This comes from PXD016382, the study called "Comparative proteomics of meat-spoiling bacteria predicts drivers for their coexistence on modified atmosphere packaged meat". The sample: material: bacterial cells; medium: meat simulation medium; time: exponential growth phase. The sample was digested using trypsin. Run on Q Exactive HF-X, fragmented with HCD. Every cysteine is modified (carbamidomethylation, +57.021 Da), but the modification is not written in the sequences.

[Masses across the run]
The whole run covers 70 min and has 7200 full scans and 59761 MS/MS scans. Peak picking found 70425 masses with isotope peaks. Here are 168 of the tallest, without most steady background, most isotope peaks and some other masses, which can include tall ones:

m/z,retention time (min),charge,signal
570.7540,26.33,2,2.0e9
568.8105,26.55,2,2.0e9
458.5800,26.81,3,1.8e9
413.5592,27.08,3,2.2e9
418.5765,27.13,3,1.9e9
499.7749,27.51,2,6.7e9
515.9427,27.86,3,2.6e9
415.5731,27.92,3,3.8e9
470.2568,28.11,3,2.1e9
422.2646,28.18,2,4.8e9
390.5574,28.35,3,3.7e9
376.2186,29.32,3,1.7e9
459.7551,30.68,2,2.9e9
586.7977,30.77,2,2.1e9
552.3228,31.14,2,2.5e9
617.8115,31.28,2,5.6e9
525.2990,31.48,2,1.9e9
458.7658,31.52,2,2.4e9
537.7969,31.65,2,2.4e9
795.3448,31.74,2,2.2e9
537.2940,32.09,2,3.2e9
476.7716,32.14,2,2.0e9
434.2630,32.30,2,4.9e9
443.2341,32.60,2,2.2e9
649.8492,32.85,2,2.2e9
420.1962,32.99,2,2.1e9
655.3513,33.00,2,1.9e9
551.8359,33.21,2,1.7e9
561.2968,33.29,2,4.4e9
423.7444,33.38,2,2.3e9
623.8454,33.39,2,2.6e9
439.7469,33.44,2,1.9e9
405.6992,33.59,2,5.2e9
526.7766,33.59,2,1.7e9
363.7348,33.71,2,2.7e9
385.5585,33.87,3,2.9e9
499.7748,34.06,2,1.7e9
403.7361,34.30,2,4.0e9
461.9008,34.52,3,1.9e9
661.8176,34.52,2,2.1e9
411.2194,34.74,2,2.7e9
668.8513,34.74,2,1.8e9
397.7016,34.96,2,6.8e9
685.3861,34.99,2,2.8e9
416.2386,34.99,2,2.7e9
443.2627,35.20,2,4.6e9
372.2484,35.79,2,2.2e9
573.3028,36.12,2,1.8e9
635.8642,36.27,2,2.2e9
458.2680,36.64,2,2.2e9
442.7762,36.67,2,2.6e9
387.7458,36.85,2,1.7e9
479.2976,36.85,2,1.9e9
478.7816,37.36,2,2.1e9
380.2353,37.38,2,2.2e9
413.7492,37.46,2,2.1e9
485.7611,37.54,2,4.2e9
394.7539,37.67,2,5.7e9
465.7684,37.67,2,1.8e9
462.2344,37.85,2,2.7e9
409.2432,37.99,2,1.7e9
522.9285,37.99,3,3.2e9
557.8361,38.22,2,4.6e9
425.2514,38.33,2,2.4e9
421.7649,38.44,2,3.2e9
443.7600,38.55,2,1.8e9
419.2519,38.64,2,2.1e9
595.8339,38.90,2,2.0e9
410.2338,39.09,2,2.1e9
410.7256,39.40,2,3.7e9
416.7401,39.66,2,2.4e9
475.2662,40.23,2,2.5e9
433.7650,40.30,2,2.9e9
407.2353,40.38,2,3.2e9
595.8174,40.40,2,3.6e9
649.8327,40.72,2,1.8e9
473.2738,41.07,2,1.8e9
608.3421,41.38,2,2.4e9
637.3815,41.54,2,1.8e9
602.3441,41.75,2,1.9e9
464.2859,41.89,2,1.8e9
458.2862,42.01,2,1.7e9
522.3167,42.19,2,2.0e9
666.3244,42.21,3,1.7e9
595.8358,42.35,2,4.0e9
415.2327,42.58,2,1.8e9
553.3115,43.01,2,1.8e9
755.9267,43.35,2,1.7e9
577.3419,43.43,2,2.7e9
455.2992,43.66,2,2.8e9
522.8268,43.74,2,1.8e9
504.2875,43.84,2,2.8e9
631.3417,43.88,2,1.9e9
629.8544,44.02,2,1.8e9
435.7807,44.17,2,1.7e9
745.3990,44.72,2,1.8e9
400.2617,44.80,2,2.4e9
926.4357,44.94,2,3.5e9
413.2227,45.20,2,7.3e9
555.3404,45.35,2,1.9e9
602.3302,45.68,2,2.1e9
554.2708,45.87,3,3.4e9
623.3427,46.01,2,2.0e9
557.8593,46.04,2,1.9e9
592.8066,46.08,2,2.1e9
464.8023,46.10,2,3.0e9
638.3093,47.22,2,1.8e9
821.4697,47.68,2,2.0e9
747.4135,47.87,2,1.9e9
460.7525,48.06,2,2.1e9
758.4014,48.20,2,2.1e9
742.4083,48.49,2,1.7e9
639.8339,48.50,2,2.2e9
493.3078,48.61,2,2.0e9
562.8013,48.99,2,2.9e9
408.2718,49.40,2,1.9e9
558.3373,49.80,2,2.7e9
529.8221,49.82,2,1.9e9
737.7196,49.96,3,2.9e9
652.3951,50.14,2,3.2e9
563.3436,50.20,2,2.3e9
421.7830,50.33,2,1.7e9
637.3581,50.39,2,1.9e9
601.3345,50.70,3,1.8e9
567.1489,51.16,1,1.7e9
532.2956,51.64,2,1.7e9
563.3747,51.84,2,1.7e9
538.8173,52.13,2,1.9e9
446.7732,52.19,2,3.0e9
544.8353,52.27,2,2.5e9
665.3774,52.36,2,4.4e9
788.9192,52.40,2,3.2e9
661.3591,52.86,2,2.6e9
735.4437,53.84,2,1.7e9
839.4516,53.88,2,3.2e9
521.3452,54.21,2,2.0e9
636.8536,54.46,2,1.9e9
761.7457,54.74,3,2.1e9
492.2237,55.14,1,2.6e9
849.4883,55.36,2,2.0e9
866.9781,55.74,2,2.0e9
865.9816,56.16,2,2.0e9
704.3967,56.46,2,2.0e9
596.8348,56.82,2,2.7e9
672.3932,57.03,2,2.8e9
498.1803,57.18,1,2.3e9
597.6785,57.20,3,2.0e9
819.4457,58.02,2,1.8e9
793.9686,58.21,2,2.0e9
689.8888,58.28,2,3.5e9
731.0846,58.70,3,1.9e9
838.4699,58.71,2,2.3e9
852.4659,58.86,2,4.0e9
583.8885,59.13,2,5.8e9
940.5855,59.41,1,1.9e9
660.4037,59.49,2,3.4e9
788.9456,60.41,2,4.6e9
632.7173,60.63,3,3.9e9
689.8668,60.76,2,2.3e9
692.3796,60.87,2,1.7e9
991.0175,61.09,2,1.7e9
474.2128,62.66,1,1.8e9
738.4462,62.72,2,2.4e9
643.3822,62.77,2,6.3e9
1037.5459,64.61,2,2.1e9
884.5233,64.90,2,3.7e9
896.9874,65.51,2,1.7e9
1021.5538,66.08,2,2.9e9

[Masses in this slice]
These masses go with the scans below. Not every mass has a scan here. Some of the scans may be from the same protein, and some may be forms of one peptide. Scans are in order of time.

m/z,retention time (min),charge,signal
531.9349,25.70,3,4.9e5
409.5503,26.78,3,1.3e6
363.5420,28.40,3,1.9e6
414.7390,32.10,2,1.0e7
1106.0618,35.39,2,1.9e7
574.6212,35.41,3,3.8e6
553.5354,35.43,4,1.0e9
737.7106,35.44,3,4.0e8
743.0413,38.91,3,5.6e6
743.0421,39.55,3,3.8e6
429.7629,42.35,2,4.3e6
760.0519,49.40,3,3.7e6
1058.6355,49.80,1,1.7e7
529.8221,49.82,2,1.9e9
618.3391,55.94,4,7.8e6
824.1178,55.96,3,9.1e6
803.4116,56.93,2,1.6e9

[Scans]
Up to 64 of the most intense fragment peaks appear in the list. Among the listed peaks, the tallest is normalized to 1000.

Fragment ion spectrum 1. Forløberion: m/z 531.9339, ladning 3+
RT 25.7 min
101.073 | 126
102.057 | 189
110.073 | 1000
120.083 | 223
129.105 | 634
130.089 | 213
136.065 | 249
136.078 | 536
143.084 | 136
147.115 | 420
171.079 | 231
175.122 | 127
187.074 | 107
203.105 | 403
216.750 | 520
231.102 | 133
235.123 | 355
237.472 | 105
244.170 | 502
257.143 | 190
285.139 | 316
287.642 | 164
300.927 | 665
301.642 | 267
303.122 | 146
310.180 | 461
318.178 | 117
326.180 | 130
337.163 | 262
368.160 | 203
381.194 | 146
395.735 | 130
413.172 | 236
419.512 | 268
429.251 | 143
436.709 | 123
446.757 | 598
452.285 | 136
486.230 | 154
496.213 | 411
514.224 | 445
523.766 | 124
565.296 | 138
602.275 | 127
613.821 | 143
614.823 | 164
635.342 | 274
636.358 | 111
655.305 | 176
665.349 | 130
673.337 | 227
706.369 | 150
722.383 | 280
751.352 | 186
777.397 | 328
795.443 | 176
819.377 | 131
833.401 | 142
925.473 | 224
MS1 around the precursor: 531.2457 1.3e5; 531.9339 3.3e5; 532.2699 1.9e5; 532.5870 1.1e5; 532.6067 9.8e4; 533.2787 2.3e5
Peak labels: imm. Q at 101.073 | imm. E at 102.057 | imm. H at 110.073 | y1-H2O at 129.105 | y1-NH3 at 130.089 | imm. Y at 136.078 | y1 at 147.115 | a2 at 203.105 | b2 at 231.102 | b5++ at 301.642 | y2 at 310.180 | y5++ at 318.178 | b6++ at 337.163 | b3 at 368.160 | b8++ at 436.709 | y10++ at 565.296 | b5 at 602.275 | y11++ at 613.821 | y5 at 635.342 | b6-H2O at 655.305 | y12-H2O++ at 673.337 | y6 at 722.383
Top candidate: TEHPHAAQSPVEYK (confidence 99%)
Protein: Large ribosomal subunit protein uL13 (rplM, A0A1D2KUI6)

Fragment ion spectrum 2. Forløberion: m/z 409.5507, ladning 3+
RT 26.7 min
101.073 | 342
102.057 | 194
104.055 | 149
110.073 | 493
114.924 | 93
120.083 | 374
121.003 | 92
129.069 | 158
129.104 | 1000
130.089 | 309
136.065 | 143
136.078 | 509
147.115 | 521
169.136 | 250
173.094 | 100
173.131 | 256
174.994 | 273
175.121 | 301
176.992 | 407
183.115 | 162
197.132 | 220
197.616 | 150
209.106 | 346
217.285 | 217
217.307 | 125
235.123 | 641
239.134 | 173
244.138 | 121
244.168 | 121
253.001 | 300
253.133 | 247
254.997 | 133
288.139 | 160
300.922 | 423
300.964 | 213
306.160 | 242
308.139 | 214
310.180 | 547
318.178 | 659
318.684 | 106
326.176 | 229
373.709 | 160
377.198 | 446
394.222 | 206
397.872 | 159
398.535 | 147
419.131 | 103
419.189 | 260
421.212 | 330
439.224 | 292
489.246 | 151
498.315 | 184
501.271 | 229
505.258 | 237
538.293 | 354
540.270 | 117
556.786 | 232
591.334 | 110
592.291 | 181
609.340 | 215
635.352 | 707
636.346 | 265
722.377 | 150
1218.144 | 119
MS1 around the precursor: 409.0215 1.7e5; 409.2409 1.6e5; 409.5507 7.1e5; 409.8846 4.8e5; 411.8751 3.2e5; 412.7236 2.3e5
Relative to scan 1, this peptide measures about 367.15 Da lighter. Recurring here: that scan's y1, y2, y5, y5++ and y6. Moved by the same mass, divided by the ion's charge: scan 1's b5 to 235.123 (b2 here), b8++ to 253.133 (b5++ here).
Peak labels: imm. Q at 101.073 | imm. E at 102.057 | imm. H at 110.073 | y1-H2O at 129.104 | y1-NH3 at 130.089 | imm. Y at 136.078 | y1 at 147.115 | int PV-CO at 169.136 | int PV at 197.132 | int HA at 209.106 | b2 at 235.123 | b5++ at 253.133 | b6-NH3++ at 288.139 | b3 at 306.160 | y2 at 310.180 | y5++ at 318.178 | int PVE at 326.176 | b4 at 377.198 | y3-H2O at 421.212 | y3 at 439.224 | b5 at 505.258 | y4 at 538.293 | b6 at 592.291 | y5 at 635.352 | y6 at 722.377
Top candidate: PHAAQSPVEYK (confidence 99%)
Protein: Large ribosomal subunit protein uL13 (rplM, A0A1D2KUI6)

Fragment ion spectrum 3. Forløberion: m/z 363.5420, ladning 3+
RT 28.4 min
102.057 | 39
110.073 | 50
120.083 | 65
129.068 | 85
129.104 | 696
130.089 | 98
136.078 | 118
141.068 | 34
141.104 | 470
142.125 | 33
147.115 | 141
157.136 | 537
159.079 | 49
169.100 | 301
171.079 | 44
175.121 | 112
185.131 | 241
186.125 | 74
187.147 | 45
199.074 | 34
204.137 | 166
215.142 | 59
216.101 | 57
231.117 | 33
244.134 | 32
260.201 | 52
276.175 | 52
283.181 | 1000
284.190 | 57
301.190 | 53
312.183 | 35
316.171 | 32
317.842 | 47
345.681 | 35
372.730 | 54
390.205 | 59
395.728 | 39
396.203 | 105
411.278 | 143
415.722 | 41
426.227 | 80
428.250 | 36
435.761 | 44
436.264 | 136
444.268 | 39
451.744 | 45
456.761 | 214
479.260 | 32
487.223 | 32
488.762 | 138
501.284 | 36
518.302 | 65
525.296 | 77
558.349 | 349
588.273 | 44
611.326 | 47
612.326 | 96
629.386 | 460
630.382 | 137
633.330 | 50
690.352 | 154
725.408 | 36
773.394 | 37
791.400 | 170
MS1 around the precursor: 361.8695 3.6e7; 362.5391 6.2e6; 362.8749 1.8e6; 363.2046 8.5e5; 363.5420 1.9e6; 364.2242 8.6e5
Peak labels: y1-H2O at 129.104 | y1-NH3 at 130.089 | y1 at 147.115 | a2 at 157.136 | b2 at 185.131 | y2-H2O at 186.125 | y2 at 204.137 | y7++ at 345.681 | y4 at 390.205 | y8++ at 396.203 | y10-H2O++ at 479.260 | y5 at 518.302 | y6 at 633.330 | y7 at 690.352 | y8-H2O at 773.394 | y8 at 791.400
Top candidate: IALTGN(deam)KADGK (confidence 99%)
Protein: Large ribosomal subunit protein uL13 (rplM, A0A1D2KUI6)

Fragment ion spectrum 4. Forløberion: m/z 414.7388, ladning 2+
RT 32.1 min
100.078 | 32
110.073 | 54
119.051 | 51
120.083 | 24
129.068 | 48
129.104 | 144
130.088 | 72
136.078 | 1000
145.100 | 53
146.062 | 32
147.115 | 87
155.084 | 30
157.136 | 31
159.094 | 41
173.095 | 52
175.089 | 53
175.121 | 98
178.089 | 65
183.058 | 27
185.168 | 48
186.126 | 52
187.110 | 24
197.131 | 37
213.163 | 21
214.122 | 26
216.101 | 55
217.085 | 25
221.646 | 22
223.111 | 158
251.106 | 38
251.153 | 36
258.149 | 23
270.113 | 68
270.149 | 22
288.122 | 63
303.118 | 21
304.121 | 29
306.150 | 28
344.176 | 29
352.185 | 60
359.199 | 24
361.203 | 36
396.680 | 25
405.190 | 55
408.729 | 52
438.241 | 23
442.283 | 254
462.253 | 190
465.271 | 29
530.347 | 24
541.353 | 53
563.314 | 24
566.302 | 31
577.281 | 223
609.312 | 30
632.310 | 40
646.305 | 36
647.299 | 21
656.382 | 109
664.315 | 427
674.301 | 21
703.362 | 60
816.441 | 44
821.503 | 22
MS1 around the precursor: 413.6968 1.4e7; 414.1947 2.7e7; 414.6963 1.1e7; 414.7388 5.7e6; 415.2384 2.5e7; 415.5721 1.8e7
Peak labels: a2 at 145.100 | b2-H2O at 155.084 | b2 at 173.095 | y1 at 175.121 | y4++ at 221.646 | b3-H2O at 270.113 | b3 at 288.122 | y4 at 442.283 | y5 at 541.353 | y6 at 656.382
Top candidate: ATDVPLGR (confidence 95%)
Protein: Large ribosomal subunit protein uL13 (rplM, A0A1D2KUI6)

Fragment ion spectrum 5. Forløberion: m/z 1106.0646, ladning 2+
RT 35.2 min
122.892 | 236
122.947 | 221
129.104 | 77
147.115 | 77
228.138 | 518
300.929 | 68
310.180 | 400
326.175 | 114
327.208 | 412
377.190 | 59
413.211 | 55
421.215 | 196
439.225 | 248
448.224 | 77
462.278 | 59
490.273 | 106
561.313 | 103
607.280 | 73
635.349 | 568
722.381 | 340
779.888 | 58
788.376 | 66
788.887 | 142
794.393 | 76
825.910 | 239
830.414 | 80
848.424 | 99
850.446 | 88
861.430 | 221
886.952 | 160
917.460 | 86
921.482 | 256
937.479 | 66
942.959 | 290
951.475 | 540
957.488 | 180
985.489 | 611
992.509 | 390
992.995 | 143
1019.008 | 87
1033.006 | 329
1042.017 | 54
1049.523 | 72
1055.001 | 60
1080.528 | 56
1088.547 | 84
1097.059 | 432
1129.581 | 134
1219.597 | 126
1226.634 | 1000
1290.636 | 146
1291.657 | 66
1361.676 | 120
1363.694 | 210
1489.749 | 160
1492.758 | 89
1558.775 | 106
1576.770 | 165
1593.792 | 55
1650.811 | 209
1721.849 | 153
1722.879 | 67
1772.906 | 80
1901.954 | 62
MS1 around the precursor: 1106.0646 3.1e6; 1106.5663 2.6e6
Compared with scan 1, the neutral mass is about 617.33 Da heavier. Shared peaks include that scan's y1, y2, y5 and y6. Moved by the same mass: that scan's b2 to 848.424 (b8 here), b3 to 985.489 (b9 here), b5 to 1219.597 (b11 here).
Peak labels: y1-H2O at 129.104 | y1 at 147.115 | b2 at 228.138 | y2 at 310.180 | int PVE at 326.175 | b3 at 327.208 | int NVY at 377.190 | int SPVE at 413.211 | y3-H2O at 421.215 | y3 at 439.225 | int NVYA at 448.224 | a4 at 462.278 | b4 at 490.273 | b5 at 561.313 | y5 at 635.349 | y6 at 722.381 | b15-H2O++ at 779.888 | b15++ at 788.887 | y15++ at 825.910 | b8-H2O at 830.414 | b8 at 848.424 | y7 at 850.446 | y16++ at 861.430 | b17++ at 886.952 | y8 at 921.482 | y17++ at 942.959 | b18++ at 951.475 | a9 at 957.488 | b9 at 985.489 | y9 at 992.509 | b19++ at 1033.006 | y19++ at 1049.523 | parent-H2O++ at 1097.059 | y10 at 1129.581 | b11 at 1219.597 | y11 at 1226.634 | b12 at 1290.636 | b13 at 1361.676 | y12 at 1363.694 | b14 at 1489.749 | b15-H2O at 1558.775 | b15 at 1576.770 | y14 at 1593.792 | y15 at 1650.811 | y16 at 1721.849 | b17 at 1772.906 | b18 at 1901.954
Top candidate: LNVYAGTEHPHAAQSPVEYK (confidence 99%)
Protein: Large ribosomal subunit protein uL13 (rplM, A0A1D2KUI6)

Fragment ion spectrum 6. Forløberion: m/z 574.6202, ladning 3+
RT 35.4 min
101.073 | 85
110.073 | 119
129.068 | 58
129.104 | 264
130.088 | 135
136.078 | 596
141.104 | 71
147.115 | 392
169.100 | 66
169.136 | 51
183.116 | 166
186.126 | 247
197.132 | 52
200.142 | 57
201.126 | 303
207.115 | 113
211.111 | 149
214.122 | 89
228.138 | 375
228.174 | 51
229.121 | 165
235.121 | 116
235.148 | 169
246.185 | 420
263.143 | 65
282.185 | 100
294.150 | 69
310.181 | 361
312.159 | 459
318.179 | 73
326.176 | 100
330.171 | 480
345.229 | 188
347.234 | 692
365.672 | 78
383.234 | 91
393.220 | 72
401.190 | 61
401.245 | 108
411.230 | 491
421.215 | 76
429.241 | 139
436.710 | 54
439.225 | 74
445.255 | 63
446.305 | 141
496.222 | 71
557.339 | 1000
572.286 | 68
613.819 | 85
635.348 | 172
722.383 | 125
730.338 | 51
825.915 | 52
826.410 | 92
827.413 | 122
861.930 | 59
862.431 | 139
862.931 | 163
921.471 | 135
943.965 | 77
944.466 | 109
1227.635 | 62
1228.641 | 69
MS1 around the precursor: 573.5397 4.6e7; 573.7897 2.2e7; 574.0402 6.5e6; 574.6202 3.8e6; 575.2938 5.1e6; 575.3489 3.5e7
Compared with scan 1, the neutral mass is about 128.06 Da heavier. Recurring here: scan 1's y1, y2, y5, y5++, y6 and y11++. Shifted by that mass, divided by the ion's charge: scan 1's b3 to 496.222 (b5 here), b5 to 730.338 (b7 here), b5++ to 365.672 (b7++ here), b6++ to 401.190 (b8++ here).
Peak labels: a2 at 101.073 | imm. H at 110.073 | b2 at 129.068 | y1-H2O at 129.104 | y1-NH3 at 130.088 | imm. Y at 136.078 | y1 at 147.115 | y3-H2O++ at 211.111 | y2 at 310.181 | y5++ at 318.179 | int PVE at 326.176 | b7++ at 365.672 | b8++ at 401.190 | y3-H2O at 421.215 | b9++ at 436.710 | y3 at 439.225 | b5 at 496.222 | y11++ at 613.819 | y5 at 635.348 | y6 at 722.383 | b7 at 730.338 | y15++ at 825.915 | y15++ M+1 at 826.410
Top candidate: AGTEHPHAAQSPVEYK (confidence 99%)
Protein: Large ribosomal subunit protein uL13 (rplM, A0A1D2KUI6)

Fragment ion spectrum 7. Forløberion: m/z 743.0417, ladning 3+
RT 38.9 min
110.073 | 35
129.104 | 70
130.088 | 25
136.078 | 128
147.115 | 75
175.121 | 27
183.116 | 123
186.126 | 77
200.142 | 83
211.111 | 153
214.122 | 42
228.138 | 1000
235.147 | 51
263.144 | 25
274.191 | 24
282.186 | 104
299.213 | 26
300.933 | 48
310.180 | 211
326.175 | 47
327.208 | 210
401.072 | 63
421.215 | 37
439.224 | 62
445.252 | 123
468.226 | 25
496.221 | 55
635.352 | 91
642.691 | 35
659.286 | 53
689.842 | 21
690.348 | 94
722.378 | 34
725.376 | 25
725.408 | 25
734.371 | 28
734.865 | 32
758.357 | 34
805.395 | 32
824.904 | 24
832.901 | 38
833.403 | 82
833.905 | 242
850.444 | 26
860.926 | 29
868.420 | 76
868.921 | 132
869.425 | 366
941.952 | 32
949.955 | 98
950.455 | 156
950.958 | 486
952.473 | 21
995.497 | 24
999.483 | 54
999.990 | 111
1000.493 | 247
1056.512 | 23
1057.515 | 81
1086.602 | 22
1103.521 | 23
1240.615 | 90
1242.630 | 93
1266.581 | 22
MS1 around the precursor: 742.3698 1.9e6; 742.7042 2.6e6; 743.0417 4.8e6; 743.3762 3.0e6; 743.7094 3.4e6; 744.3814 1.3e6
Against scan 5, this peptide measures about 15.99 Da heavier. The peaks in common include scan 5's b2, b3, y1, y2, y3, y5, y6 and y7. Moved by the same mass, divided by the ion's charge: that scan's y11 to 1242.630, y15++ to 833.905, y16++ to 869.425, y17++ to 950.958, y19++ to 1057.515.
Peak labels: imm. H at 110.073 | y1-H2O at 129.104 | y1-NH3 at 130.088 | imm. Y at 136.078 | y1 at 147.115 | int NV-CO at 186.126 | a2 at 200.142 | b2-NH3 at 211.111 | int NV at 214.122 | b2 at 228.138 | int VY-CO at 235.147 | int VY at 263.144 | a3 at 299.213 | y2 at 310.180 | int PVE at 326.175 | b3 at 327.208 | y3-H2O at 421.215 | y3 at 439.224 | y5 at 635.352 | y12++ at 690.348 | y6 at 722.378 | y14++ at 805.395 | y15-H2O++ at 824.904 | y15++ at 833.905 | y7 at 850.444 | y16++ at 869.425 | y17-H2O++ at 941.952 | y17++ at 950.958 | y18++ at 1000.493 | y19++ at 1057.515 | y11 at 1242.630
Top candidate: LNVYAGTEHPH(ox)AAQSPVEYK (confidence 55%); else LNVYAGTEHP(ox)HAAQSPVEYK (confidence 15%)
Localization is not certain.
Protein: Large ribosomal subunit protein uL13 (rplM, A0A1D2KUI6), if the peptide is right

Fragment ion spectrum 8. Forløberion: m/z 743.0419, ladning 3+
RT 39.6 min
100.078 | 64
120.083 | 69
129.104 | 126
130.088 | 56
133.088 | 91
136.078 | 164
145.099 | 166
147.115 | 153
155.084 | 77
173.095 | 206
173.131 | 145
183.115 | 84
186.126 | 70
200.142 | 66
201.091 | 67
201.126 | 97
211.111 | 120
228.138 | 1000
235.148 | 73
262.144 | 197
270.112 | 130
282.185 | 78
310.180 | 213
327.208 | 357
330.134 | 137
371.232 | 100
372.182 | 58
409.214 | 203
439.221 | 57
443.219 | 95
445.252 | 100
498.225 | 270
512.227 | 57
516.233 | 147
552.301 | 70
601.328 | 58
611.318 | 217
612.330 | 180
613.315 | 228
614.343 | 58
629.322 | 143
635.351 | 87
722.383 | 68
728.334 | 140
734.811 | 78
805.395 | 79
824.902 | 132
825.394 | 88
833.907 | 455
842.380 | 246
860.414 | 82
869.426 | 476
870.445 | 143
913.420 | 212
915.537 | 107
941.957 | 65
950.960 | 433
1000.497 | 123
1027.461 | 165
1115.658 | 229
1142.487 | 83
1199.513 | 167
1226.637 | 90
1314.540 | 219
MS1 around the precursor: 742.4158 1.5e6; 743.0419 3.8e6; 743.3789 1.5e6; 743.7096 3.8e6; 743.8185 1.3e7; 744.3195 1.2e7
Relative to scan 5, the neutral mass is about 15.99 Da heavier. Shared peaks include that scan's b2, b3, y1, y2, y3, y5, y6 and y11. Moved by the same mass, divided by the ion's charge: scan 5's y15++ to 833.907, y16++ to 869.426, y17++ to 950.960.
Peak labels: y1-H2O at 129.104 | y1-NH3 at 130.088 | imm. Y at 136.078 | y1 at 147.115 | a2 at 200.142 | b2-NH3 at 211.111 | b2 at 228.138 | y2 at 310.180 | b3 at 327.208 | y3 at 439.221 | y5 at 635.351 | y6 at 722.383 | y14++ at 805.395 | y15-H2O++ at 824.902 | y15-NH3++ at 825.394 | y15++ at 833.907 | y16-H2O++ at 860.414 | y16++ at 869.426 | y17-H2O++ at 941.957 | y17++ at 950.960 | y18++ at 1000.497 | y11 at 1226.637
Top candidate: LNVYAGTEH(ox)PHAAQSPVEYK (confidence 70%)
Protein: Large ribosomal subunit protein uL13 (rplM, A0A1D2KUI6), if the peptide is right

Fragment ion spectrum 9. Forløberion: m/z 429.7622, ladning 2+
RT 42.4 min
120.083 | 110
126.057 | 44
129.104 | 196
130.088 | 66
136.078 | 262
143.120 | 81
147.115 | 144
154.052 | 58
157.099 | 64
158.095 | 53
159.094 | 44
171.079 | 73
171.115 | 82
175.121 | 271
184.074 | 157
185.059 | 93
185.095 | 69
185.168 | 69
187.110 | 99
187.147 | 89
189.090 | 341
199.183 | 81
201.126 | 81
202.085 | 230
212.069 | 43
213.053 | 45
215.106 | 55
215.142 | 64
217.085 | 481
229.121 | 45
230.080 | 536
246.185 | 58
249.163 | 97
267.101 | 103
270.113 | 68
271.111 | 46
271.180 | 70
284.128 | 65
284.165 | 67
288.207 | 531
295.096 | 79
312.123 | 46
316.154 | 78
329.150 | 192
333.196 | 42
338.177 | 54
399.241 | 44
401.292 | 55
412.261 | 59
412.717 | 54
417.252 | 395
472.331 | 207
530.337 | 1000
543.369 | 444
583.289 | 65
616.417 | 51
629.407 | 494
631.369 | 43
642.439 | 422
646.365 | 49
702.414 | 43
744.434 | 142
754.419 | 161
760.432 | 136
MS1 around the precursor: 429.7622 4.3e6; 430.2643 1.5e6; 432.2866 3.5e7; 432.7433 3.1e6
Peak labels: y1-NH3 at 158.095 | y1 at 175.121 | a2 at 189.090 | b2 at 217.085 | y2-NH3 at 271.180 | y2 at 288.207 | b3 at 316.154 | y3 at 401.292 | y4 at 472.331 | y5 at 543.369 | y6 at 642.439
Top candidate: SEVAAILR (confidence 99%)
Protein: Large ribosomal subunit protein uL13 (rplM, A0A1D2KUI6)

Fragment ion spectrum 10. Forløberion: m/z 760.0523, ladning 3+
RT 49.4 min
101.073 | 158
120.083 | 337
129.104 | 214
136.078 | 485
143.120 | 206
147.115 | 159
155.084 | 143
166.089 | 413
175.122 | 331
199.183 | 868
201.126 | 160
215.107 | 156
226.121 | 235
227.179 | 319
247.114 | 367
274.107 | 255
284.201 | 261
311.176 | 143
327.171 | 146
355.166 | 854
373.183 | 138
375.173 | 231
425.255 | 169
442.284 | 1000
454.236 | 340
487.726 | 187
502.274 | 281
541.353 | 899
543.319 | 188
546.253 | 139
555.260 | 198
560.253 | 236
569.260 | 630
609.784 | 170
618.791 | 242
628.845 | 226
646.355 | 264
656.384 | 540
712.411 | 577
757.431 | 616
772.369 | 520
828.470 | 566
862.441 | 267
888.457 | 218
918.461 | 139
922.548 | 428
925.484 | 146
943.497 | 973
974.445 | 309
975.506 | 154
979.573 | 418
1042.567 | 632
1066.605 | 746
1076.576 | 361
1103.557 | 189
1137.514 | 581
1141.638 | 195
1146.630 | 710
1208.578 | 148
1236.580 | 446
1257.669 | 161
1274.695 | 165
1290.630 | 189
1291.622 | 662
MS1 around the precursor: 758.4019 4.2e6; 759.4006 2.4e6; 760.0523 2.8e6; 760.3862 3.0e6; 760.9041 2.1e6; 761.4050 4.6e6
Relative to scan 4, the neutral mass is about 1449.67 Da heavier. Shared peaks include that scan's y1, y4, y5 and y6.
Peak labels: imm. Q at 101.073 | imm. Y at 136.078 | y1 at 175.122 | int VD at 215.107 | b3 at 274.107 | b4-H2O at 355.166 | y4-NH3 at 425.255 | y4 at 442.284 | b8++ at 487.726 | y5 at 541.353 | b9-H2O++ at 560.253 | b9++ at 569.260 | b10-H2O++ at 609.784 | b10++ at 618.791 | y6 at 656.384 | y7 at 757.431 | b7 at 772.369 | y8 at 828.470 | y9-H2O at 925.484 | y9 at 943.497 | b8 at 974.445 | y10 at 1042.567 | b9 at 1137.514 | y11 at 1141.638 | a10 at 1208.578 | b10 at 1236.580
Top candidate: SGEVQRDW(ox)YVVDATDVPLGR (confidence 90%)
Protein: Large ribosomal subunit protein uL13 (rplM, A0A1D2KUI6)

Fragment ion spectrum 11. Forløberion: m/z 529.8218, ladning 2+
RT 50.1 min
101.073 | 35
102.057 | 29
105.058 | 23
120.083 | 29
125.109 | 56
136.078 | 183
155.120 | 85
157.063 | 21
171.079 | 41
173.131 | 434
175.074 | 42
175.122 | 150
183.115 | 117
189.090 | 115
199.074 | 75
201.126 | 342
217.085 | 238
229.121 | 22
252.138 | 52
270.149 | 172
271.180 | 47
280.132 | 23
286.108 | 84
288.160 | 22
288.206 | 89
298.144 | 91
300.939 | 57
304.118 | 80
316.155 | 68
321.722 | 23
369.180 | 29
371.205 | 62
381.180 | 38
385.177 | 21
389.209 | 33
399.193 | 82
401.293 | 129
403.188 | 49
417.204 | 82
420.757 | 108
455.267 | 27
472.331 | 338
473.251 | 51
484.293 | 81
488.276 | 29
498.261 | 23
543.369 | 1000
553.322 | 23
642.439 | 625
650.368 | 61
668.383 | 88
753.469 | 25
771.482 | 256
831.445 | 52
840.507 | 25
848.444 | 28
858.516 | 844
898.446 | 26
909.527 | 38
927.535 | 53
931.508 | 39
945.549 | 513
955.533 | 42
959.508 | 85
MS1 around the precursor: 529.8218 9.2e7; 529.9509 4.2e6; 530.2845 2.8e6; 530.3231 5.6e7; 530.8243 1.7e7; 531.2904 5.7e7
Relative to scan 9, this peptide measures about 200.12 Da heavier. Recurring here: that scan's y1, y2, y3, y4, y5 and y6. Shifted by that mass: that scan's b2 to 417.204 (b4 here).
Peak labels: imm. E at 102.057 | int SS-H2O at 157.063 | a2 at 173.131 | int SS at 175.074 | y1 at 175.122 | b2-H2O at 183.115 | int SE-CO at 189.090 | int SE-H2O at 199.074 | b2 at 201.126 | int SE at 217.085 | int EV at 229.121 | b3-H2O at 270.149 | y2-NH3 at 271.180 | int SSE-H2O at 286.108 | b3 at 288.160 | y2 at 288.206 | int SEV-H2O at 298.144 | int SSE at 304.118 | int SEV at 316.155 | y6++ at 321.722 | a4 at 389.209 | b4-H2O at 399.193 | y3 at 401.293 | int SSEV at 403.188 | b4 at 417.204 | y8-H2O++ at 420.757 | y4 at 472.331 | b5-H2O at 498.261 | y5 at 543.369 | y6 at 642.439 | y7-H2O at 753.469 | y7 at 771.482 | y8-H2O at 840.507 | y8 at 858.516 | y9-H2O at 927.535 | y9 at 945.549
Top candidate: LSSEVAAILR (confidence 99%)
Protein: Large ribosomal subunit protein uL13 (rplM, A0A1D2KUI6)

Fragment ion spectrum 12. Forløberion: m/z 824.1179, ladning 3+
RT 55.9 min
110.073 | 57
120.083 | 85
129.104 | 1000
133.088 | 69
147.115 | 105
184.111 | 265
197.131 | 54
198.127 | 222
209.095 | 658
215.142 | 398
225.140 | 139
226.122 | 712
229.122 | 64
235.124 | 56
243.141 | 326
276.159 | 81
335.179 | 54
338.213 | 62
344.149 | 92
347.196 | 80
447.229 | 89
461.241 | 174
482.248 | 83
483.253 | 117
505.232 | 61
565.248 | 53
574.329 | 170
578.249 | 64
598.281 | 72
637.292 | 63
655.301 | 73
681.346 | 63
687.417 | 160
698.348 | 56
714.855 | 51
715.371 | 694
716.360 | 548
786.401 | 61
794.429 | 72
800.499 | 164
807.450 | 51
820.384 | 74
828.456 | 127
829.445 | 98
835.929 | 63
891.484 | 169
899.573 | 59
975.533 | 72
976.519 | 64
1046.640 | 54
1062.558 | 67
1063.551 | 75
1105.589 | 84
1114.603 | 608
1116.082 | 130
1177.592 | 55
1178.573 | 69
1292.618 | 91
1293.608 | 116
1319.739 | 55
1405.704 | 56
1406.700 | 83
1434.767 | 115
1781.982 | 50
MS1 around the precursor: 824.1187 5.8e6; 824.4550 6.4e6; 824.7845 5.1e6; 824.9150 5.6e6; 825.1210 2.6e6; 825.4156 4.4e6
Peak labels: imm. H at 110.073 | imm. F at 120.083 | y1-H2O at 129.104 | y1 at 147.115 | b2-H2O at 225.140 | b2-NH3 at 226.122 | y2 at 276.159 | y3 at 347.196 | int PTFT at 447.229 | y4 at 461.241 | y5 at 574.329 | int PTFTPH at 681.346 | y6 at 687.417 | b14++ at 786.401 | y7 at 800.499 | b15++ at 835.929 | y16++ at 891.484 | y8 at 899.573 | y9 at 1046.640 | b19++ at 1062.558 | y20-H2O++ at 1105.589 | y20++ at 1114.603 | b12-NH3 at 1292.618 | y12 at 1319.739 | b13-H2O at 1406.700 | y13 at 1434.767 | y16 at 1781.982
Top candidate: NKPTFTPHIDTGDFVIIINAEK (confidence 99%)
Protein: Large ribosomal subunit protein uL13 (rplM, A0A1D2KUI6)
Probable second peptide in the scan: EILDDSFIPIDNEK [z=2] - y4 at 505.232 | y6 at 715.371 | b7 at 820.384 | y7 at 828.456 | y8 at 975.533 | y10 at 1177.592 | y12 at 1405.704

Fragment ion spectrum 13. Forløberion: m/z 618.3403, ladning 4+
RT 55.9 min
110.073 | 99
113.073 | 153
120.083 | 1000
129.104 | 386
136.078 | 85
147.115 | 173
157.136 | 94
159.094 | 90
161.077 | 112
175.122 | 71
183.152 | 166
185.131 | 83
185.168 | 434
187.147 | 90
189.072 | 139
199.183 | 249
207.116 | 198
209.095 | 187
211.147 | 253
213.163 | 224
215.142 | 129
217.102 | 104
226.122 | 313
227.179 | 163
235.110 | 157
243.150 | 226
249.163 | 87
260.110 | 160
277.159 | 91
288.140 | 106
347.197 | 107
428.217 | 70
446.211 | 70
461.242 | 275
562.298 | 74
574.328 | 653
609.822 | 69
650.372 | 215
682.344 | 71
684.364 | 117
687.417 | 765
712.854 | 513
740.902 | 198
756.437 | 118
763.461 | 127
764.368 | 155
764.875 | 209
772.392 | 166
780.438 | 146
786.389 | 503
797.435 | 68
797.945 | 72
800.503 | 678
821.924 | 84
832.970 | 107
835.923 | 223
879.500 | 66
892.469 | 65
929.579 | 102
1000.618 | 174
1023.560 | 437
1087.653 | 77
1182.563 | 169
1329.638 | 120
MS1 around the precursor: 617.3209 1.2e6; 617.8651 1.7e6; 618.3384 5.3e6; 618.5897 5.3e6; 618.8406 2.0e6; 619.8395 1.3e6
The same neutral mass as scan 12, in a different charge state and at about the same time. Recurring here: that scan's b14++, b15++, y1, y3, y4, y5, y6 and y7.
Peak labels: imm. H at 110.073 | b2-H2O++ at 113.073 | imm. F at 120.083 | y1-H2O at 129.104 | y1 at 147.115 | int VI-CO at 185.168 | int II-CO at 199.183 | int VI at 213.163 | b2-NH3 at 226.122 | int II at 227.179 | b2 at 243.150 | y3 at 347.197 | int INAE at 428.217 | y4 at 461.242 | y5 at 574.328 | y6 at 687.417 | b13++ at 712.854 | b14++ at 786.389 | y7 at 800.503 | b15++ at 835.923 | b16++ at 892.469
Top candidate: NKPTFTPHIDTGDFVIIINAEK (confidence 90%)
Protein: Large ribosomal subunit protein uL13 (rplM, A0A1D2KUI6)

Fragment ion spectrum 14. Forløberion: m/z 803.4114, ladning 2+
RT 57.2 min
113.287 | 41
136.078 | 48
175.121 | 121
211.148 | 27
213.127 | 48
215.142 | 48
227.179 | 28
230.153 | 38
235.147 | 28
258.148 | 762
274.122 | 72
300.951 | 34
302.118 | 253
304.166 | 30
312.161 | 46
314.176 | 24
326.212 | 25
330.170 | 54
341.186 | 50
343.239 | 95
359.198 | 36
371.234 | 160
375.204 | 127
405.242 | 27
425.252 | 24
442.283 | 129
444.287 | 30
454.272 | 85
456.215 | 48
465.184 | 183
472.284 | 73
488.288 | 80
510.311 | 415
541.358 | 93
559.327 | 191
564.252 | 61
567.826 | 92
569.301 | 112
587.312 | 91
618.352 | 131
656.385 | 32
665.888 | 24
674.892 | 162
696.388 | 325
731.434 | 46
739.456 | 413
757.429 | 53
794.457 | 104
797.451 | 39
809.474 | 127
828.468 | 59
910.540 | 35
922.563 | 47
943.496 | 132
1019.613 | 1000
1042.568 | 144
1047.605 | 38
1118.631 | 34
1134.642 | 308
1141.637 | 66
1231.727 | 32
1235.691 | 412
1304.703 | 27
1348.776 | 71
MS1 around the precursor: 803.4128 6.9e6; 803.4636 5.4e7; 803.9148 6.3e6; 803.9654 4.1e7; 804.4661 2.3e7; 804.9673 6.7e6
Compared with scan 4, the neutral mass is about 777.35 Da heavier. Shared peaks include that scan's y1, y4, y5 and y6.
Peak labels: imm. Y at 136.078 | y1 at 175.121 | a2 at 274.122 | b2 at 302.118 | y4-NH3 at 425.252 | y4 at 442.283 | b3 at 465.184 | y5 at 541.358 | b4 at 564.252 | y6 at 656.385 | y7 at 757.429 | y8 at 828.468 | y9 at 943.496 | y10 at 1042.568 | y11 at 1141.637 | y12 at 1304.703
Top candidate: DWYVVDATDVPLGR (confidence 99%)
Protein: Large ribosomal subunit protein uL13 (rplM, A0A1D2KUI6)
Probable second peptide in the scan: SGLLTDPLLHAIAER [z=2] - b3 at 258.148 | y2 at 304.166 | b4 at 371.234 | y3 at 375.204 | b5 at 472.284 | y4 at 488.288 | y5 at 559.327 | b6 at 587.312 | y6 at 696.388 | b8 at 797.451 | y7 at 809.474 | b9 at 910.540 | y8 at 922.563 | y9 at 1019.613 | b10 at 1047.605 | b11 at 1118.631 | y10 at 1134.642 | b12 at 1231.727 | y11 at 1235.691 | y12 at 1348.776

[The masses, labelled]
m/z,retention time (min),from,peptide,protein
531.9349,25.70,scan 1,TEHPHAAQSPVEYK,rplM
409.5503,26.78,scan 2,PHAAQSPVEYK,rplM
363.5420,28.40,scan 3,IALTGN(deam)KADGK,rplM
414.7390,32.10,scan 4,ATDVPLGR,rplM
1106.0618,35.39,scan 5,LNVYAGTEHPHAAQSPVEYK,rplM
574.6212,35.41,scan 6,AGTEHPHAAQSPVEYK,rplM
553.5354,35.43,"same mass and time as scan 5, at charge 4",LNVYAGTEHPHAAQSPVEYK,rplM
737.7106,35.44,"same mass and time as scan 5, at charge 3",LNVYAGTEHPHAAQSPVEYK,rplM
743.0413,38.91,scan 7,LNVYAGTEHPH(ox)AAQSPVEYK (uncertain),"rplM, if the peptide is right"
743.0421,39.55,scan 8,LNVYAGTEH(ox)PHAAQSPVEYK (uncertain),"rplM, if the peptide is right"
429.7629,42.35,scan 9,SEVAAILR,rplM
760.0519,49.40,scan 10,SGEVQRDW(ox)YVVDATDVPLGR,rplM
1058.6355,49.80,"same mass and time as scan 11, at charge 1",LSSEVAAILR,rplM
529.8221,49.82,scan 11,LSSEVAAILR,rplM
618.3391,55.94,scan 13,NKPTFTPHIDTGDFVIIINAEK,rplM
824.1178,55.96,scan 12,NKPTFTPHIDTGDFVIIINAEK,rplM
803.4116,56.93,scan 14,DWYVVDATDVPLGR,rplM

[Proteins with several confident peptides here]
- Scans 1, 2, 3, 4, 5, 6, 9, 10, 11, 12, 13 and 14: 11 peptides of Large ribosomal subunit protein uL13 (rplM, A0A1D2KUI6). These scans cover residues 9-38, 41-73 and 123-142 of its 145 residues. Scans 7 and 8 may belong here too.